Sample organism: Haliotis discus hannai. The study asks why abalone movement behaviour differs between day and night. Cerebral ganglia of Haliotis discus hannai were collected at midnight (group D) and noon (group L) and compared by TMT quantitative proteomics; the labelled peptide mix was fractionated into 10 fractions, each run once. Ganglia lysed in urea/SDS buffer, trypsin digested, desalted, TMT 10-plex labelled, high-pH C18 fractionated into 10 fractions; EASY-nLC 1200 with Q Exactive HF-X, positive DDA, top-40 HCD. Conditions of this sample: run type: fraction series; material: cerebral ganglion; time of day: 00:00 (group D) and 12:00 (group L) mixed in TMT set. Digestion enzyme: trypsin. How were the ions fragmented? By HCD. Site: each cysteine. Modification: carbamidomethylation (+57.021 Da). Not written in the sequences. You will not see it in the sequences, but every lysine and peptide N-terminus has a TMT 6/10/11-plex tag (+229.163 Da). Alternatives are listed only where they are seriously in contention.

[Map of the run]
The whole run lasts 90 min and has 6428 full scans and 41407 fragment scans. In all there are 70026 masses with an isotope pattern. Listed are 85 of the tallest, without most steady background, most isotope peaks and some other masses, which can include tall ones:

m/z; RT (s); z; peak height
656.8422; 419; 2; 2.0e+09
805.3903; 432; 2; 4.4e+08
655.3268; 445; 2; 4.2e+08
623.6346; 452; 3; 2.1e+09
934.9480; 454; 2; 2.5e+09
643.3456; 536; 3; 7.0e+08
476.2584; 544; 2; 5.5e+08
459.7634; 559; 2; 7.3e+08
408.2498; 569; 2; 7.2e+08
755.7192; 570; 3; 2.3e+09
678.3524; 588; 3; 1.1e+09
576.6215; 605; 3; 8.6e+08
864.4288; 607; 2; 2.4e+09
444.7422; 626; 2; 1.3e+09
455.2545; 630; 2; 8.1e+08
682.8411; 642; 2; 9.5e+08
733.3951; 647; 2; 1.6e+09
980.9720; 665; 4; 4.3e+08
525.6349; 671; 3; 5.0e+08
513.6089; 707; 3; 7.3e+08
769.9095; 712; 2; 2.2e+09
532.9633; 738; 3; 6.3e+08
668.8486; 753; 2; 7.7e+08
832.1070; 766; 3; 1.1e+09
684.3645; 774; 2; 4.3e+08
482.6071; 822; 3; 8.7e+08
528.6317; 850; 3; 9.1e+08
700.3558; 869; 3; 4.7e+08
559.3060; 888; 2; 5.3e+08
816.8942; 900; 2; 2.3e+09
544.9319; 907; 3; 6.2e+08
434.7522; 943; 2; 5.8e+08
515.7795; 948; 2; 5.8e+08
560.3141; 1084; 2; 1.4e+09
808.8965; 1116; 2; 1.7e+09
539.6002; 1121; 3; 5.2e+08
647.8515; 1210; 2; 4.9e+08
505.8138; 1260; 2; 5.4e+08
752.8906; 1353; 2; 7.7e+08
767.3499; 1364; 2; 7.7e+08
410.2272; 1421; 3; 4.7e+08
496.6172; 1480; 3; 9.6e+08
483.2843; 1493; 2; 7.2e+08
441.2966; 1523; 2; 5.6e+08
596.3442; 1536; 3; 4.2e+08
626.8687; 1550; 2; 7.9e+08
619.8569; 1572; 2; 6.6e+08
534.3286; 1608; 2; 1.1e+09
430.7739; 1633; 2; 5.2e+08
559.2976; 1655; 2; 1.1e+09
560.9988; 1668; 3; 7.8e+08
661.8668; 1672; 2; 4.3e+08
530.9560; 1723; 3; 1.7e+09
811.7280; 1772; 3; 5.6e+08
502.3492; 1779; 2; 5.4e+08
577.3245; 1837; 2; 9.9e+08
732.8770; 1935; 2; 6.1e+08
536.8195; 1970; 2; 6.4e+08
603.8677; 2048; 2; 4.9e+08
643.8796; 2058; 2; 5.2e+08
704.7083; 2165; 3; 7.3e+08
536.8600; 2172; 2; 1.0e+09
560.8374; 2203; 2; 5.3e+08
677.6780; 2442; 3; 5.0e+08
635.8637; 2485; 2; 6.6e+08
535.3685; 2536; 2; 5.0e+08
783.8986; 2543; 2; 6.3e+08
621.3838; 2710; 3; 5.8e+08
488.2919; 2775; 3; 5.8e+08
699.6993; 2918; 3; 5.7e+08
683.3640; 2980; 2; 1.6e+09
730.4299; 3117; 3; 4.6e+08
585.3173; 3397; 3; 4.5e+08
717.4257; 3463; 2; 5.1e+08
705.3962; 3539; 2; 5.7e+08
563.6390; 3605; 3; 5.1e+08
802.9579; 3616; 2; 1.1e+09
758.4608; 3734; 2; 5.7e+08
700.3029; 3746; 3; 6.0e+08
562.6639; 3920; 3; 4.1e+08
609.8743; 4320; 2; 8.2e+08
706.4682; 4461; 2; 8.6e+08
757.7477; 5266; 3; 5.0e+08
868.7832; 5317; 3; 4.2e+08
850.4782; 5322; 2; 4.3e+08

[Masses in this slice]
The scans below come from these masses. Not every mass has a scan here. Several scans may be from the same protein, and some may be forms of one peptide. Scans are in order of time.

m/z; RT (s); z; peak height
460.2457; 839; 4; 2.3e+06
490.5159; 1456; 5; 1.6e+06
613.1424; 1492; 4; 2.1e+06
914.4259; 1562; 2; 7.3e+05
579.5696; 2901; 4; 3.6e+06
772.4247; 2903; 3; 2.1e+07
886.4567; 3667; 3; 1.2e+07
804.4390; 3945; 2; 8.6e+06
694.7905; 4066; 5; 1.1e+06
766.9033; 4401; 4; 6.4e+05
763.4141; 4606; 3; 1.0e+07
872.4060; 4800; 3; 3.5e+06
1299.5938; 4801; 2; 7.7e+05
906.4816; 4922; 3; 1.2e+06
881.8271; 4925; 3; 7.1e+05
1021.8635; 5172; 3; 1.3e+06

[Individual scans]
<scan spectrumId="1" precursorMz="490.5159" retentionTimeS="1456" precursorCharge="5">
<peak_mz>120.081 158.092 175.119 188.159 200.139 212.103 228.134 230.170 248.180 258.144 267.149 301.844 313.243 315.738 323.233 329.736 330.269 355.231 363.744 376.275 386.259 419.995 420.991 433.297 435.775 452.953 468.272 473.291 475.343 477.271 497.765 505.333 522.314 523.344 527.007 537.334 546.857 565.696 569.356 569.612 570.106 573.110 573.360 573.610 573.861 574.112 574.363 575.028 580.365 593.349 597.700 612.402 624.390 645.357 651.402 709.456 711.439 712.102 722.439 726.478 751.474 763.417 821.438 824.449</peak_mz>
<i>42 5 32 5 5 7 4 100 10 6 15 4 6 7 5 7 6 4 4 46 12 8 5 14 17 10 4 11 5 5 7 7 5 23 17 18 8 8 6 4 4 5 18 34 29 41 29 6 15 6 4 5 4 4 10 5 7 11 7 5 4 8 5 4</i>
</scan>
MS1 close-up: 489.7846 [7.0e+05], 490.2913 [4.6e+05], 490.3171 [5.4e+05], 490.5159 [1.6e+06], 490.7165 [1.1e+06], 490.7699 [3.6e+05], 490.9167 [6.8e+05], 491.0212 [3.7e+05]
Suggested sequence: AKPDEKPVGLPPKR
Match confidence: 0.35
Next best: nothing close
Protein: Allograft inflammatory factor (Q0MUS3, Haliotis discus), if the peptide is right
Matched peaks: {"158.092": "y1-NH3", "175.119": "y1", "230.170": "cleaved tag", "329.736": "b2^2+", "355.231": "y4-NH3^2+", "363.744": "y4^2+", "435.775": "b4^2+", "452.953": "b6^3+", "527.007": "y10^3+", "537.334": "b9^3+", "546.857": "y8^2+", "575.028": "b10^3+", "597.700": "y12^3+", "612.402": "y3-NH3", "709.456": "y4-NH3", "726.478": "y4"}

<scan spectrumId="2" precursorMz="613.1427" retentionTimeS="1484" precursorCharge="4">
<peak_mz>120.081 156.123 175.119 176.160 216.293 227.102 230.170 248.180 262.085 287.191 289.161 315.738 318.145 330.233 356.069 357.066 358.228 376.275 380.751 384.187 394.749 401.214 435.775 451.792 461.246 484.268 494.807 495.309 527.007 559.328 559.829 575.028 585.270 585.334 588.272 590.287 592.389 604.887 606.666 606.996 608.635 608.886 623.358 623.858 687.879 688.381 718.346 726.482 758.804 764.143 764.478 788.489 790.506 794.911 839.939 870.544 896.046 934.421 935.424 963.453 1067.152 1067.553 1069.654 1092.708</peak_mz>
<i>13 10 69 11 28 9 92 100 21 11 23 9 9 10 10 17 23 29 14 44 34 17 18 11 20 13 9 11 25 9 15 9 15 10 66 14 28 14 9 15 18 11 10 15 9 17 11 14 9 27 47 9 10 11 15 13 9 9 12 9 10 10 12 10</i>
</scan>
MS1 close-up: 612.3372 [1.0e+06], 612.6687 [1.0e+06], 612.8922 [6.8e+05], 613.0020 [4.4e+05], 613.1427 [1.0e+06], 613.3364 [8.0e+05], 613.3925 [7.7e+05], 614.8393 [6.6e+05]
Suggested sequence: AKPDEKPVGLPPKR as its M+1 isotope
Match confidence: 0.40
Next best: nothing close
Protein: Allograft inflammatory factor (Q0MUS3, Haliotis discus), if the peptide is right
Matched peaks: {"175.119": "y1", "230.170": "cleaved tag", "435.775": "b4^2+", "527.007": "y10^3+", "575.028": "b10^3+", "608.635": "p-NH3^4+", "608.886": "p-NH3^4+ isotope", "726.482": "y4", "870.544": "b4", "896.046": "y12^2+", "1092.708": "y8"}

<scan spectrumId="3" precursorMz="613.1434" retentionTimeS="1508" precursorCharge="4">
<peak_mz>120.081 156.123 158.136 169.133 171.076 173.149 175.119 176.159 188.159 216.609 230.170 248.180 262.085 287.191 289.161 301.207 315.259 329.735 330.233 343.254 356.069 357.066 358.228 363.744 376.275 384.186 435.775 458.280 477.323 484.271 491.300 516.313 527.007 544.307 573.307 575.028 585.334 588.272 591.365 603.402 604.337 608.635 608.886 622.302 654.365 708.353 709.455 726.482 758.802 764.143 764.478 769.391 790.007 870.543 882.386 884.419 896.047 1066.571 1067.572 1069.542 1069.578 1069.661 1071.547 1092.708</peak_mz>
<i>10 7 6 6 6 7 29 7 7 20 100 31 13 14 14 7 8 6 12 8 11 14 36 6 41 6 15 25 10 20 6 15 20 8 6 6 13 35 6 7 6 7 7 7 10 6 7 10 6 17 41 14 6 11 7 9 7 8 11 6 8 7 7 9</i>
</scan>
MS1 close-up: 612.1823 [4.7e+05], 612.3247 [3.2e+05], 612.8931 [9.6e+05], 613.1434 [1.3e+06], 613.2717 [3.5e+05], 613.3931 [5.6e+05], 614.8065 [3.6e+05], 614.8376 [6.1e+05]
Suggested sequence: AKPDEKPVGLPPKR as its M+1 isotope
Match confidence: 0.60
Next best: nothing close
Protein: Allograft inflammatory factor (Q0MUS3, Haliotis discus), if the peptide is right
Matched peaks: {"175.119": "y1", "230.170": "cleaved tag", "301.207": "b1", "329.735": "b2^2+", "363.744": "y4^2+", "435.775": "b4^2+", "527.007": "y10^3+", "575.028": "b10^3+", "608.635": "p-NH3^4+", "608.886": "p-NH3^4+ isotope", "709.455": "y4-NH3", "726.482": "y4", "790.007": "y10^2+", "870.543": "b4", "896.047": "y12^2+", "1092.708": "y8"}

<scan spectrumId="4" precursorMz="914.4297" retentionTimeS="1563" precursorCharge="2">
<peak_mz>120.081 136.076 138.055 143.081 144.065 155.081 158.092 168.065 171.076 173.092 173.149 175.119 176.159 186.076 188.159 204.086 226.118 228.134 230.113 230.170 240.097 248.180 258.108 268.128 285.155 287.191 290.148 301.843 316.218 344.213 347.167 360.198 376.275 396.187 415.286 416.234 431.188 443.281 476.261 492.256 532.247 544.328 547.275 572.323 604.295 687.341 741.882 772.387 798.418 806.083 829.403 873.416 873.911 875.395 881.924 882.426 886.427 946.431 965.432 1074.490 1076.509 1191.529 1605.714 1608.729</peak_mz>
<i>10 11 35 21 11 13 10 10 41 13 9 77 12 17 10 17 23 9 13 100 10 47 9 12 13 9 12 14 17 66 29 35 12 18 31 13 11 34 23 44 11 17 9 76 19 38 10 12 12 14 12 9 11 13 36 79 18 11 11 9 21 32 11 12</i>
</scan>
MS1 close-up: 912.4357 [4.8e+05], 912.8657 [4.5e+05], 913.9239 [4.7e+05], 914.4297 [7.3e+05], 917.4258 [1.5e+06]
Suggested sequence: NVEPEYDNVTM(ox)DR as its M+1 isotope
Match confidence: 0.95
Next best: nothing close
Protein: Glycogen [starch] synthase (Gys, A0A4P2VNX2, Haliotis discus)
Matched peaks: {"136.076": "imm(Y)", "158.092": "y1-NH3", "175.119": "y1", "230.170": "cleaved tag", "290.148": "y2", "316.218": "a1", "344.213": "b1", "415.286": "a2", "443.281": "b2", "544.328": "a3", "572.323": "b3", "687.341": "y6-CH4SO", "798.418": "b5", "881.924": "p-CH4SO^2+", "882.426": "p-CH4SO^2+ isotope", "965.432": "y8-CH4SO", "1076.509": "b7", "1191.529": "y10-CH4SO"}

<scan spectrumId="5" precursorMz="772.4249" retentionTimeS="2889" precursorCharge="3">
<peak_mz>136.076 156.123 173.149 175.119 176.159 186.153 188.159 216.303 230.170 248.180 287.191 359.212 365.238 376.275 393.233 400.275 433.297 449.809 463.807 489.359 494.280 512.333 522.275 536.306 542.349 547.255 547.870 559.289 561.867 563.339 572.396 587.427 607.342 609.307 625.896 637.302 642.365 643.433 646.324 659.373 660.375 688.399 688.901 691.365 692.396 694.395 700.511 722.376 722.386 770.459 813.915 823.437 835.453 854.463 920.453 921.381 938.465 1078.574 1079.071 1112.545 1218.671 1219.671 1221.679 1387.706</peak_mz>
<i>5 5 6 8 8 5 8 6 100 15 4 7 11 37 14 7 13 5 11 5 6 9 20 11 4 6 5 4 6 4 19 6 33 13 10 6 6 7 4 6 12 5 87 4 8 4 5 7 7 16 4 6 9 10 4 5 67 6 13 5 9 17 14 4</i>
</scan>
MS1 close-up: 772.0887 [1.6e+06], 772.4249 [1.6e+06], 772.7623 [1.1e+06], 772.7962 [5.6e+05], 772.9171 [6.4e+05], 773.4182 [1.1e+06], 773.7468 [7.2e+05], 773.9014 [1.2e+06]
Suggested sequence: YESLTDPSKLDACK as its M+1 isotope
Match confidence: 0.99
Next best: nothing close
Protein: Heat shock protein 90 (D0V3X9, Haliotis discus)
Matched peaks: {"136.076": "imm(Y)", "230.170": "cleaved tag", "365.238": "a1", "376.275": "y1", "393.233": "b1", "494.280": "a2", "522.275": "b2", "536.306": "y2", "542.349": "int(PSK)", "607.342": "y3", "609.307": "b3", "688.901": "y8^2+", "694.395": "a4", "722.376": "y4", "722.386": "b4", "770.459": "int(PSKLD)", "823.437": "b5", "835.453": "y5", "854.463": "b11^2+", "920.453": "b6-H2O", "938.465": "b6"}

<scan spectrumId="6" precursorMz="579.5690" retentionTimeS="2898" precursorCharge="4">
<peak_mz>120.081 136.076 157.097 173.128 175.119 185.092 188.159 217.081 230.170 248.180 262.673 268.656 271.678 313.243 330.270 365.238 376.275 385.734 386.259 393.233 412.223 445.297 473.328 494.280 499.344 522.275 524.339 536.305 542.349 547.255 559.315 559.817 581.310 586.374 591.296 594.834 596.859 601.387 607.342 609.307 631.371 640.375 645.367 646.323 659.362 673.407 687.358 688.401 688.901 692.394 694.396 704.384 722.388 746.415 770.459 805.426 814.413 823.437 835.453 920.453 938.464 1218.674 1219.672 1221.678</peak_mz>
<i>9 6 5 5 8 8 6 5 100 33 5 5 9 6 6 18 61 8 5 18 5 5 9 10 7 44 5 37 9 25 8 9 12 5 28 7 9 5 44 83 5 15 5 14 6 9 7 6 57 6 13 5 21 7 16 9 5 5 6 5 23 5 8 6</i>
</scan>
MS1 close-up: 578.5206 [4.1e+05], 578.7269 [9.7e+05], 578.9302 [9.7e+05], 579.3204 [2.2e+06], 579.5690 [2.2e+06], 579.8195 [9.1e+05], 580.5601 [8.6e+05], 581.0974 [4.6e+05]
Suggested sequence: YESLTDPSKLDACK as its M+1 isotope
Match confidence: 0.99
Next best: nothing close
Protein: Heat shock protein 90 (D0V3X9, Haliotis discus)
Matched peaks: {"136.076": "imm(Y)", "157.097": "int(PS-CO)", "185.092": "int(PS)", "217.081": "int(ES)", "230.170": "cleaved tag", "268.656": "y2^2+", "365.238": "a1", "376.275": "y1", "393.233": "b1", "445.297": "int(SK)", "494.280": "a2", "522.275": "b2", "524.339": "int(PSK-H2O)", "536.305": "y2", "542.349": "int(PSK)", "581.310": "a3", "586.374": "int(KLD)", "591.296": "b3-H2O", "596.859": "y6^2+", "607.342": "y3", "609.307": "b3", "631.371": "y7-H2O^2+", "640.375": "y7^2+", "673.407": "int(SKLD)", "688.901": "y8^2+", "694.396": "a4", "704.384": "b4-H2O", "722.388": "b4", "746.415": "y9^2+", "770.459": "int(PSKLD)", "805.426": "b5-H2O", "823.437": "b5", "835.453": "y5", "920.453": "b6-H2O", "938.464": "b6"}

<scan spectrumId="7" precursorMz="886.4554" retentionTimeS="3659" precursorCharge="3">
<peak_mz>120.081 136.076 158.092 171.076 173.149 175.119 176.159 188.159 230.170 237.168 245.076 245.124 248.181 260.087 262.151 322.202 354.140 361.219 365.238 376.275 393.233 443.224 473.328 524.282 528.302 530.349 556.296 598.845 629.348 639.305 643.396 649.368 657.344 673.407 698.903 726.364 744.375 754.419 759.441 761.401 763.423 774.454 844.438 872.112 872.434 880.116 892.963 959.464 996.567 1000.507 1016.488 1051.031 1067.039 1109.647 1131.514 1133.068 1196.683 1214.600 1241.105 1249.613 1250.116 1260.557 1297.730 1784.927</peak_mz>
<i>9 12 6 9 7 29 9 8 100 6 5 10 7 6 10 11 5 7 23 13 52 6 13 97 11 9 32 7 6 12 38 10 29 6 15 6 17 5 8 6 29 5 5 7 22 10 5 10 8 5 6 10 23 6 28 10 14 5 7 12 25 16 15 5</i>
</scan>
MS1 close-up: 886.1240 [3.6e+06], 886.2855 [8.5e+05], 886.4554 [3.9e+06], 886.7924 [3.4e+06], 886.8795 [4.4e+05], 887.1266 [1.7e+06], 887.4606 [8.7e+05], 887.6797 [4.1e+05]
Suggested sequence: YYTSQSGDEVTSLKDYVSR as its M+1 isotope
Match confidence: 0.99
Next best: nothing close
Protein: Heat shock protein 90 (D0V3X9, Haliotis discus)
Matched peaks: {"136.076": "imm(Y)", "158.092": "y1-NH3", "175.119": "y1", "230.170": "cleaved tag", "245.076": "int(DE)", "245.124": "y2-NH3", "260.087": "int(SGD)", "262.151": "y2", "361.219": "y3", "365.238": "a1", "393.233": "b1", "524.282": "y4", "528.302": "a2", "556.296": "b2", "598.845": "y8^2+", "629.348": "a3", "639.305": "y5", "649.368": "y9^2+", "657.344": "b3", "673.407": "int(SLKD)", "698.903": "y10^2+", "726.364": "b4-H2O", "744.375": "b4", "754.419": "y11-H2O^2+", "763.423": "y11^2+", "844.438": "a5", "872.434": "b5", "880.116": "p-H2O^3+", "892.963": "y14^2+", "959.464": "b6", "996.567": "y6", "1000.507": "y16^2+", "1016.488": "b7", "1051.031": "y17^2+", "1067.039": "b15^2+", "1109.647": "y7", "1131.514": "b8", "1196.683": "y8", "1260.557": "b9", "1297.730": "y9", "1784.927": "y14"}

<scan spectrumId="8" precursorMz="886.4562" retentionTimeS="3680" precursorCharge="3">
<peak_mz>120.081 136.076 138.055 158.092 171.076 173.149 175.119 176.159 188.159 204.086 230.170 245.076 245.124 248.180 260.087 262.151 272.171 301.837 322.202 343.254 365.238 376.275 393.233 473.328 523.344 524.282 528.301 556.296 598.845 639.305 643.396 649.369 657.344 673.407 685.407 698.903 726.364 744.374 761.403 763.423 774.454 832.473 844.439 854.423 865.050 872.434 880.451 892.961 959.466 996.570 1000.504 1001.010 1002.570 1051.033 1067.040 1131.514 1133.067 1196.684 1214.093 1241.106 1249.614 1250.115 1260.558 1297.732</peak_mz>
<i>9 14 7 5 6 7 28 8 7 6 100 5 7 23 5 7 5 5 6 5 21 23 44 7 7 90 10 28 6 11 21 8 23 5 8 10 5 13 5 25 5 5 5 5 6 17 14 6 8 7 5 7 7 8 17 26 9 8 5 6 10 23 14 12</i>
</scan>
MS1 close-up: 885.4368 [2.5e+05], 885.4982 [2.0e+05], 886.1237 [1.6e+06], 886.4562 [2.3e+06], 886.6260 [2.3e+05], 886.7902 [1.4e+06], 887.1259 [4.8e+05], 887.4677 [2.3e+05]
Suggested sequence: YYTSQSGDEVTSLKDYVSR as its M+1 isotope
Match confidence: 0.99
Next best: nothing close
Protein: Heat shock protein 90 (D0V3X9, Haliotis discus)
Matched peaks: {"136.076": "imm(Y)", "158.092": "y1-NH3", "175.119": "y1", "230.170": "cleaved tag", "245.076": "int(DE)", "245.124": "y2-NH3", "260.087": "int(SGD)", "262.151": "y2", "365.238": "a1", "393.233": "b1", "524.282": "y4", "528.301": "a2", "556.296": "b2", "598.845": "y8^2+", "639.305": "y5", "649.369": "y9^2+", "657.344": "b3", "673.407": "int(SLKD)", "698.903": "y10^2+", "726.364": "b4-H2O", "744.374": "b4", "763.423": "y11^2+", "844.439": "a5", "854.423": "b5-H2O", "872.434": "b5", "880.451": "p-NH3^3+", "892.961": "y14^2+", "959.466": "b6", "996.570": "y6", "1000.504": "y16^2+", "1001.010": "b14-NH3^2+", "1051.033": "y17^2+", "1067.040": "b15^2+", "1131.514": "b8", "1196.684": "y8", "1260.558": "b9", "1297.732": "y9"}

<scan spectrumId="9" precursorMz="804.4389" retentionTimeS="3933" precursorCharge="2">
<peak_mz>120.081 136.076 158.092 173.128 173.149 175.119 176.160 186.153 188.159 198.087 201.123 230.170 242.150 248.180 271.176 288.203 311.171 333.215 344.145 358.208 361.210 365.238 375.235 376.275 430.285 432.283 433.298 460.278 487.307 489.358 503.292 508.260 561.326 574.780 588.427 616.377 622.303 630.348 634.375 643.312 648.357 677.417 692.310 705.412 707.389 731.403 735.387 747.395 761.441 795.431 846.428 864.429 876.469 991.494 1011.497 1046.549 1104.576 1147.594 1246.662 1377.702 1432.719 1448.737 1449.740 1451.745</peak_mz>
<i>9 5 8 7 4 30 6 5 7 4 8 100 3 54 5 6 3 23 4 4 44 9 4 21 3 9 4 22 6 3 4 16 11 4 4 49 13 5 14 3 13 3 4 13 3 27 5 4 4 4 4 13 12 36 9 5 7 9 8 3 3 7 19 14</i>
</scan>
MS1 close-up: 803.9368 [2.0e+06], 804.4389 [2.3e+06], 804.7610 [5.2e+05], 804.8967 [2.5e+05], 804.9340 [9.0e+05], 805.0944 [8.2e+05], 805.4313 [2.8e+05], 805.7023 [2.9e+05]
Suggested sequence: MVTSLDDIQSLR as its M+1 isotope
Match confidence: 0.99
Next best: nothing close
Protein: Aquaporin 4.2-like protein (A0A7S4ZE72, Haliotis discus)
Matched peaks: {"158.092": "y1-NH3", "173.128": "int(VT-CO)", "175.119": "y1", "201.123": "int(VT)", "230.170": "cleaved tag", "242.150": "int(IQ)", "271.176": "y2-NH3", "288.203": "y2", "333.215": "a1", "344.145": "int(LDD)", "358.208": "y3-NH3", "361.210": "b1", "375.235": "y3", "432.283": "a2", "460.278": "b2", "503.292": "y4", "561.326": "b3", "616.377": "y5", "630.348": "b4-H2O", "648.357": "b4", "731.403": "y6", "761.441": "b5", "846.428": "y7", "876.469": "b6", "991.494": "b7", "1046.549": "y9", "1104.576": "b8", "1147.594": "y10", "1246.662": "y11"}

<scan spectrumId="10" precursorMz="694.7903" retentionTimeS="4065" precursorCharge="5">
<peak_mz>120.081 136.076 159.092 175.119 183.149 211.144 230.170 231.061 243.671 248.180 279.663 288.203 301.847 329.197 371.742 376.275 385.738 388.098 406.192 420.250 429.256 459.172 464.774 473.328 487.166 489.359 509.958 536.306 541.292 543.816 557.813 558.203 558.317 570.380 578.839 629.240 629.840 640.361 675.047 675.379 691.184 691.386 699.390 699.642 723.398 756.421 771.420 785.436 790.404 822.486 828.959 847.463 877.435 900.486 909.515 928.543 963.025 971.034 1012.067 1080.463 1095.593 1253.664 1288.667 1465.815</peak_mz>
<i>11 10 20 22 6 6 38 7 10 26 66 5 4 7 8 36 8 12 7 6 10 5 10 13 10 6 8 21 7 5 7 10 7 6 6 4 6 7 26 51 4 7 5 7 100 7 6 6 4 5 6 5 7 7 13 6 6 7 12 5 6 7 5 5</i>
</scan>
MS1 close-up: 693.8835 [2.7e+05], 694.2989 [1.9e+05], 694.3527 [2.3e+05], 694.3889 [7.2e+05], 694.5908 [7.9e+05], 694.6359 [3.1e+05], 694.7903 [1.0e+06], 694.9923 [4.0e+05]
Suggested sequence: RGDVLSAWSGLRPLVADPNKSDTQSIAR as its M+2 isotope
Match confidence: 0.99
Next best: nothing close
Protein: Glycerol-3-phosphate dehydrogenase (Gpdm, A0A4Y1XTC0, Haliotis discus)
Matched peaks: {"159.092": "imm(W)", "175.119": "y1", "183.149": "int(PL-CO)", "211.144": "int(PL)", "230.170": "cleaved tag", "279.663": "b3^2+", "329.197": "b4^2+", "385.738": "b5^2+", "420.250": "b6-H2O^2+", "429.256": "b6^2+", "464.774": "b7^2+", "509.958": "b12^3+", "541.292": "b3-NH3", "557.813": "b8^2+", "558.317": "b3", "629.840": "b10^2+", "640.361": "b4-NH3", "675.047": "b17^3+", "675.379": "y6", "723.398": "y11^2+", "756.421": "y19^3+", "771.420": "int(PNKSD)", "785.436": "y20^3+", "790.404": "y7", "847.463": "y21^3+", "877.435": "y8", "928.543": "b7", "971.034": "y16^2+", "1012.067": "b17^2+"}

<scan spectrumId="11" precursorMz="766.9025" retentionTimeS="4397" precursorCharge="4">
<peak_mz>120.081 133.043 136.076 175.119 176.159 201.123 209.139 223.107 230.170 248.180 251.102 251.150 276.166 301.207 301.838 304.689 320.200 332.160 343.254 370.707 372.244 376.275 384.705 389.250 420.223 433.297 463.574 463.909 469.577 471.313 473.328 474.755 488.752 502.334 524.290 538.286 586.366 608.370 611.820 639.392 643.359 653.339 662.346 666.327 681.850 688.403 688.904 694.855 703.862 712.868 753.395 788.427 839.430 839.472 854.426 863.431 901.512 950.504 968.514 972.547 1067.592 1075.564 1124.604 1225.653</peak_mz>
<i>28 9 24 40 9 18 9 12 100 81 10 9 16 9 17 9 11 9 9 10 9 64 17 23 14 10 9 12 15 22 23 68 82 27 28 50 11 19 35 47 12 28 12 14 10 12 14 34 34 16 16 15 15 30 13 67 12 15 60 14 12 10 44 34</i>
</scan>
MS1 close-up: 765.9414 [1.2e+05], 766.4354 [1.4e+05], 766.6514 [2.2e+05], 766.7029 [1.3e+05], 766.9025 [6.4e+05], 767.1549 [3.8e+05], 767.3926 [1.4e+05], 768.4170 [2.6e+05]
Suggested sequence: AAVHCAHVFTTVSDITGVEAEHLLTR as its M+1 isotope
Match confidence: 0.99
Next best: nothing close
Protein: Glycogen [starch] synthase (Gys, A0A4P2VNX2, Haliotis discus)
Matched peaks: {"120.081": "imm(F)", "133.043": "imm(C(cam))", "175.119": "y1", "201.123": "int(TV)", "230.170": "cleaved tag", "251.150": "int(HL)", "276.166": "y2", "301.207": "b1", "304.689": "b4^2+", "320.200": "y5^2+", "372.244": "b2", "384.705": "b5^2+", "389.250": "y3", "420.223": "b6^2+", "471.313": "b3", "488.752": "b7^2+", "502.334": "y4", "538.286": "b8^2+", "608.370": "b4", "611.820": "b9^2+", "639.392": "y5", "653.339": "b10-H2O^2+", "662.346": "b10^2+", "703.862": "b11-H2O^2+", "712.868": "b11^2+", "753.395": "b12-H2O^2+", "839.430": "b6", "839.472": "y7", "854.426": "b14-H2O^2+", "863.431": "b14^2+", "950.504": "y8-H2O", "968.514": "y8", "1067.592": "y9", "1075.564": "b8", "1124.604": "y10", "1225.653": "y11"}

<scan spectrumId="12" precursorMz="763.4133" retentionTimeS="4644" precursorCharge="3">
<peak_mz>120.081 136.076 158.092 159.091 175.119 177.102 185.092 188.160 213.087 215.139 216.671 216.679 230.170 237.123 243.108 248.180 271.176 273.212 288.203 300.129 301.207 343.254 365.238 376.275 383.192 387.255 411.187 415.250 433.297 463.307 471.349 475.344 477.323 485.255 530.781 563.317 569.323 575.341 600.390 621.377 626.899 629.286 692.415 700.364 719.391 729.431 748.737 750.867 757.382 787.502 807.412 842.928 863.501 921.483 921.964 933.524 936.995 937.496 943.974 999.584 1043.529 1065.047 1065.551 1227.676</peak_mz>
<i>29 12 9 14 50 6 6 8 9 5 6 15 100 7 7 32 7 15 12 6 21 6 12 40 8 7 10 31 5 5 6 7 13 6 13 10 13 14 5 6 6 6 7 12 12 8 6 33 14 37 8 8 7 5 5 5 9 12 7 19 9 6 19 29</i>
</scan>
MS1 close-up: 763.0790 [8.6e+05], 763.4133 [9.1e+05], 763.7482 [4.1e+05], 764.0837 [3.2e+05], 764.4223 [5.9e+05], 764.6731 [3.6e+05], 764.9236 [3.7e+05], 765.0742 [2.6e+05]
Suggested sequence: ANPGMGFRPMPDLATTLIR as its M+1 isotope
Match confidence: 0.99
Next best: nothing close
Protein: Sodium/potassium-transporting ATPase subunit beta (A0A386IQA0, Haliotis discus)
Matched peaks: {"120.081": "imm(F)", "158.092": "y1-NH3", "175.119": "y1", "185.092": "int(PD-CO)", "213.087": "int(PD)", "215.139": "int(TL)", "230.170": "cleaved tag", "271.176": "y2-NH3", "273.212": "a1", "288.203": "y2", "301.207": "b1", "387.255": "a2", "415.250": "b2", "530.781": "b8^2+", "569.323": "b4", "700.364": "b5", "750.867": "b12^2+", "757.382": "b6", "787.502": "y7", "807.412": "b13^2+", "842.928": "b14^2+", "936.995": "y17^2+", "937.496": "y17^2+ isotope", "943.974": "b16^2+", "999.584": "y9", "1043.529": "b8-NH3", "1227.676": "y11"}

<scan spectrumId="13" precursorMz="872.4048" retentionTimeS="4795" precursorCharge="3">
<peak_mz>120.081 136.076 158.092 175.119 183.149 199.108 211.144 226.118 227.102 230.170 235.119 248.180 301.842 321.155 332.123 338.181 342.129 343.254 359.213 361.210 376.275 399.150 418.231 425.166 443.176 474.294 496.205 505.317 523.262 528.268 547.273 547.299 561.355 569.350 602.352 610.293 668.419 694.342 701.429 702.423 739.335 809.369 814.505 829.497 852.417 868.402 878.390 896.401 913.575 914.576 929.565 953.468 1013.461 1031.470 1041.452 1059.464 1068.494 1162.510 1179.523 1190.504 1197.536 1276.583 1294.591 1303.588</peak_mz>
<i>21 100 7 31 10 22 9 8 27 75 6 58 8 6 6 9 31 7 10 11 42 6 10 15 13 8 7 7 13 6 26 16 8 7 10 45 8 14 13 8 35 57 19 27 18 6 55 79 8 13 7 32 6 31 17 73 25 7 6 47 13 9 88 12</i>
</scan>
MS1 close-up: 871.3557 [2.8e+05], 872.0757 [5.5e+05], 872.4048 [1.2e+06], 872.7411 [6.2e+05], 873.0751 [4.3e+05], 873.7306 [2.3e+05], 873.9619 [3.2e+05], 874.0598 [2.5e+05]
Suggested sequence: GMEFDSYMLP(ox)EDTLESGQYR as its M+2 isotope
Match confidence: 0.65
Next best: GMEFDSYM(ox)LPEDTLESGQYR as its M+2 isotope (0.25)
The site of the modification is ambiguous.
Protein: Cytochrome c oxidase subunit 2 (COII, K9K119, Haliotis discus)
Matched peaks for the first candidate: {"120.081": "imm(F)", "136.076": "imm(Y)", "158.092": "y1-NH3", "175.119": "y1", "230.170": "cleaved tag", "321.155": "y2-NH3", "338.181": "y2", "418.231": "b2", "523.262": "y4", "547.273": "b3", "610.293": "y5", "694.342": "b4", "739.335": "y6", "809.369": "b5", "852.417": "y7", "868.402": "a6", "878.390": "b6-H2O", "896.401": "b6", "953.468": "y8", "1031.470": "a7", "1041.452": "b7-H2O", "1059.464": "b7", "1068.494": "y9", "1162.510": "a8", "1179.523": "y10-H2O", "1190.504": "b8", "1197.536": "y10", "1303.588": "b9"}

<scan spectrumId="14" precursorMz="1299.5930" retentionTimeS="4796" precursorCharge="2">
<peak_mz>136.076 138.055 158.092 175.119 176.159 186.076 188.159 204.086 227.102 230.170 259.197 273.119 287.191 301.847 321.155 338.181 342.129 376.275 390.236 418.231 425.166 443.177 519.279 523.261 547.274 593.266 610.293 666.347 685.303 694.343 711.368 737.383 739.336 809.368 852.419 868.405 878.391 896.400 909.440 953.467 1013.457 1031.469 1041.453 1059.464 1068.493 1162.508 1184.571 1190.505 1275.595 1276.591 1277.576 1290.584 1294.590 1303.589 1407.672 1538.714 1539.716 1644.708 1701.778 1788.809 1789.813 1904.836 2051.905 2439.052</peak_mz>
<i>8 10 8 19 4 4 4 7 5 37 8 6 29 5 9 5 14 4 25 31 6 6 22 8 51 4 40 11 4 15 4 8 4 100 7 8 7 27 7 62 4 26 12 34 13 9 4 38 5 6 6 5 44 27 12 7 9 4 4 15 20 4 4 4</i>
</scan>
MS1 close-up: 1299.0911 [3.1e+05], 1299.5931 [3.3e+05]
Suggested sequence: GMEFDSYMLPEDTLESGQYR as its M+1 isotope
Match confidence: 0.99
Next best: nothing close
Protein: Cytochrome c oxidase subunit 2 (COII, K9K119, Haliotis discus)
Matched peaks: {"136.076": "imm(Y)", "158.092": "y1-NH3", "175.119": "y1", "227.102": "int(PE)", "230.170": "cleaved tag", "259.197": "a1", "273.119": "int(SGQ)", "287.191": "b1", "321.155": "y2-NH3", "338.181": "y2", "342.129": "int(PED)", "390.236": "a2", "418.231": "b2", "443.177": "int(PEDT)", "519.279": "a3", "523.261": "y4", "547.274": "b3", "593.266": "y5-NH3", "610.293": "y5", "666.347": "a4", "685.303": "int(PEDTLE)", "694.343": "b4", "739.336": "y6", "809.368": "b5", "852.419": "y7", "868.405": "a6", "878.391": "b6-H2O", "896.400": "b6", "953.467": "y8", "1031.469": "a7", "1041.453": "b7-H2O", "1059.464": "b7", "1068.493": "y9", "1162.508": "a8", "1190.505": "b8", "1275.595": "a9", "1276.591": "a9 isotope", "1290.584": "p-NH3^2+", "1294.590": "y11", "1303.589": "b9", "1407.672": "y12", "1538.714": "y13", "1539.716": "y13 isotope", "1644.708": "b12", "1701.778": "y14", "1788.809": "y15", "1789.813": "y15 isotope"}

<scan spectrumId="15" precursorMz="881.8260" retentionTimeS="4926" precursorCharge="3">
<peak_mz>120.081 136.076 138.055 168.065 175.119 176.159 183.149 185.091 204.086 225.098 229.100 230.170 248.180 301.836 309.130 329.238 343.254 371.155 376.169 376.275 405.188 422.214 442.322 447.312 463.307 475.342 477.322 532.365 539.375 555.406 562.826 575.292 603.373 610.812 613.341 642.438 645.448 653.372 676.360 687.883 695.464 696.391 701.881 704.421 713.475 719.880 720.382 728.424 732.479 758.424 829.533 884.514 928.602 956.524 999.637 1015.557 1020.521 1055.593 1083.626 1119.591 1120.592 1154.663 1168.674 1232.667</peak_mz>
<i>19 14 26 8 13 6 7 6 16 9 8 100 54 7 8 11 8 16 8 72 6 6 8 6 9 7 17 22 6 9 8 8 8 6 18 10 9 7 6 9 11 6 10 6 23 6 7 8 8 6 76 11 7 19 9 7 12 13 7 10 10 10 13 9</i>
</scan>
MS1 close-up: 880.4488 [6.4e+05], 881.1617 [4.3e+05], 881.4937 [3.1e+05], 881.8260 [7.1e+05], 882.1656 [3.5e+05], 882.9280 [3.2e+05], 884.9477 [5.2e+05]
Suggested sequence: M(ox)LITSNDVIHSWAVPSLGVK as its M+2 isotope
Match confidence: 0.85
Next best: nothing close
Protein: Cytochrome c oxidase subunit 2 (COII, K9K119, Haliotis discus)
Matched peaks: {"230.170": "cleaved tag", "376.275": "y1", "475.342": "y2", "532.365": "y3", "539.375": "b3-CH4SO", "603.373": "b3", "645.448": "y4", "676.360": "b10-H2O^2+", "704.421": "b4", "719.880": "b11-H2O^2+", "720.382": "b11-H2O^2+ isotope", "732.479": "y5", "829.533": "y6", "928.602": "y7", "956.524": "b7-CH4SO", "999.637": "y8", "1020.521": "b7", "1055.593": "b8-CH4SO", "1119.591": "b8", "1120.592": "b8 isotope", "1168.674": "b9-CH4SO", "1232.667": "b9"}

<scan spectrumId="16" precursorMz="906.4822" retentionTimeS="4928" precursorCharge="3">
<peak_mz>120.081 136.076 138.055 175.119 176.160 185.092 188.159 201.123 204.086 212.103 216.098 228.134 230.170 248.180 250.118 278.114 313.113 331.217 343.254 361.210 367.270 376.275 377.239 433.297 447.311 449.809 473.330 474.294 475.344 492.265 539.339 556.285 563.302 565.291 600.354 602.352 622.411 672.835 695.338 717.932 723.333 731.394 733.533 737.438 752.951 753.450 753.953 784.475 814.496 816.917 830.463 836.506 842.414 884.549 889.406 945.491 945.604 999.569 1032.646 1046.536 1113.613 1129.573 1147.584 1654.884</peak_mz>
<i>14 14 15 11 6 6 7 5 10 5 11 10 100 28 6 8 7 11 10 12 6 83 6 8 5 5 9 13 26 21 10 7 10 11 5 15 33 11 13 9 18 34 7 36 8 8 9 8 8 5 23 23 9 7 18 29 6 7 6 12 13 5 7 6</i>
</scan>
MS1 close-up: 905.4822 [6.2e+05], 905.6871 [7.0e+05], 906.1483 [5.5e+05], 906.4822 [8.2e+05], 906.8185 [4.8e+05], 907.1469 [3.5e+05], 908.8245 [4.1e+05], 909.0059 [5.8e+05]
Suggested sequence: MIQEVDTTNTGAINYVDFVK as its M+1 isotope
Match confidence: 0.99
Next best: nothing close
Protein: Allograft inflammatory factor (Q0MUS3, Haliotis discus)
Matched peaks: {"120.081": "imm(F)", "136.076": "imm(Y)", "216.098": "int(TN)", "228.134": "int(IN)", "230.170": "cleaved tag", "250.118": "int(NY-CO)", "278.114": "int(NY)", "361.210": "b1", "376.275": "y1", "474.294": "b2", "475.344": "y2", "602.352": "b3", "622.411": "y3", "731.394": "b4", "737.438": "y4", "830.463": "b5", "836.506": "y5", "945.491": "b6", "999.569": "y6", "1046.536": "b7", "1113.613": "y7", "1129.573": "b8-H2O", "1147.584": "b8"}

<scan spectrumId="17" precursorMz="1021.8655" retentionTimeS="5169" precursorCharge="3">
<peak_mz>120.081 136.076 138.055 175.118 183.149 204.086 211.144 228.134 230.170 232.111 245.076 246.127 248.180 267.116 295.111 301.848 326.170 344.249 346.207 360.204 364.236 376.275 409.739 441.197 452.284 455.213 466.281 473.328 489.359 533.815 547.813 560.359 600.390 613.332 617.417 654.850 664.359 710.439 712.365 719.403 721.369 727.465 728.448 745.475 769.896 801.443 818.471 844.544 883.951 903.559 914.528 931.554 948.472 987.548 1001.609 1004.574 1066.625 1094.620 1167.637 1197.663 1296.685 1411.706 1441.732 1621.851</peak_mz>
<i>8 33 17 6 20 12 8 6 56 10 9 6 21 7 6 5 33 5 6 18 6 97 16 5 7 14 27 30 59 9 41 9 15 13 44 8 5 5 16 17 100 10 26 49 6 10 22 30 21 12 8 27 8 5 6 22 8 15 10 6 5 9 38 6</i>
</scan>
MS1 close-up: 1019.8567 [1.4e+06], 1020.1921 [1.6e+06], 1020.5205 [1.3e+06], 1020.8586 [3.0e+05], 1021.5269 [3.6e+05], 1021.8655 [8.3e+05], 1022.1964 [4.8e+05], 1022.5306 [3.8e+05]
Suggested sequence: RGFEVIYMTDPIDEYCVQQLK as its M+1 isotope
Match confidence: 0.99
Next best: nothing close
Protein: Heat shock protein 90 (D0V3X9, Haliotis discus)
Matched peaks: {"120.081": "imm(F)", "136.076": "imm(Y)", "183.149": "int(PI-CO)", "211.144": "int(PI)", "228.134": "int(VQ)", "230.170": "cleaved tag", "245.076": "int(DE)", "267.116": "int(YM-CO)", "295.111": "int(YM)", "326.170": "int(DPI)", "360.204": "b4^2+", "376.275": "y1", "409.739": "b5^2+", "441.197": "int(DPID)", "455.213": "int(PIDE)", "466.281": "b6^2+", "489.359": "y2", "547.813": "b7^2+", "600.390": "y3-NH3", "613.332": "b8^2+", "617.417": "y3", "654.850": "b9-H2O^2+", "712.365": "b10-H2O^2+", "719.403": "b4", "721.369": "b10^2+", "727.465": "y4-H2O", "728.448": "y4-NH3", "745.475": "y4", "769.896": "b11^2+", "801.443": "b5-NH3", "818.471": "b5", "844.544": "y5", "883.951": "b13^2+", "903.559": "a6", "914.528": "b6-NH3", "931.554": "b6", "948.472": "b14^2+", "987.548": "y6-NH3", "1004.574": "y6", "1066.625": "a7", "1094.620": "b7", "1167.637": "y7", "1296.685": "y8", "1411.706": "y9", "1441.732": "b10", "1621.851": "y11"}

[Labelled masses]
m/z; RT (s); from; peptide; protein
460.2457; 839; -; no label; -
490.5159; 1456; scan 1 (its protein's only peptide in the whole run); AKPDEKPVGLPPKR (only a guess); Allograft inflammatory factor (Q0MUS3), if the peptide is right (rests on one peptide)
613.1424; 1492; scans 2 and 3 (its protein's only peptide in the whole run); AKPDEKPVGLPPKR as its M+1 isotope (uncertain); Allograft inflammatory factor (Q0MUS3), if the peptide is right (rests on one peptide)
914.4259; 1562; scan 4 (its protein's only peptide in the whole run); NVEPEYDNVTM(ox)DR as its M+1 isotope; Gys (rests on one peptide)
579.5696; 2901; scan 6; YESLTDPSKLDACK as its M+1 isotope; Heat shock protein 90 (D0V3X9)
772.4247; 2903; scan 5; YESLTDPSKLDACK as its M+1 isotope; Heat shock protein 90 (D0V3X9)
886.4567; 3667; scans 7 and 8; YYTSQSGDEVTSLKDYVSR as its M+1 isotope; Heat shock protein 90 (D0V3X9)
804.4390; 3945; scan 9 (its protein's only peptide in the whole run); MVTSLDDIQSLR as its M+1 isotope; Aquaporin 4.2-like protein (A0A7S4ZE72) (rests on one peptide)
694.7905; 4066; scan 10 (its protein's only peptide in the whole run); RGDVLSAWSGLRPLVADPNKSDTQSIAR as its M+2 isotope; Gpdm (rests on one peptide)
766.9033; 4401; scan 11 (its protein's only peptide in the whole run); AAVHCAHVFTTVSDITGVEAEHLLTR as its M+1 isotope; Gys (rests on one peptide)
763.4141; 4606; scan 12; ANPGMGFRPMPDLATTLIR as its M+1 isotope; Sodium/potassium-transporting ATPase subunit beta (A0A386IQA0)
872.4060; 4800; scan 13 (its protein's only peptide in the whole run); GMEFDSYMLP(ox)EDTLESGQYR as its M+2 isotope (site uncertain); COII (rests on one peptide)
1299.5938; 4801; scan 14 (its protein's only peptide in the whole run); GMEFDSYMLPEDTLESGQYR as its M+1 isotope; COII (rests on one peptide)
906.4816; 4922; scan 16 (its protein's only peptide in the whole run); MIQEVDTTNTGAINYVDFVK as its M+1 isotope; Allograft inflammatory factor (Q0MUS3) (rests on one peptide)
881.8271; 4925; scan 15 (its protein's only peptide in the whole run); M(ox)LITSNDVIHSWAVPSLGVK as its M+2 isotope; COII (rests on one peptide)
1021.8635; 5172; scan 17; RGFEVIYMTDPIDEYCVQQLK as its M+1 isotope; Heat shock protein 90 (D0V3X9)

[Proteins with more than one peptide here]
- Scans 4 and 11: 2 peptides of Glycogen [starch] synthase (Gys, A0A4P2VNX2, Haliotis discus). These scans cover residues 15-27 and 256-281 of its 681 residues.
- Scans 5, 6, 7, 8 and 17: 3 peptides of Heat shock protein 90 (D0V3X9, Haliotis discus). These scans cover residues 58-71, 460-478 and 509-529 of its 728 residues.
- Scans 13, 14 and 15: 2 peptides of Cytochrome c oxidase subunit 2 (COII, K9K119, Haliotis discus). These scans cover residues 116-135 and 153-172 of its 231 residues.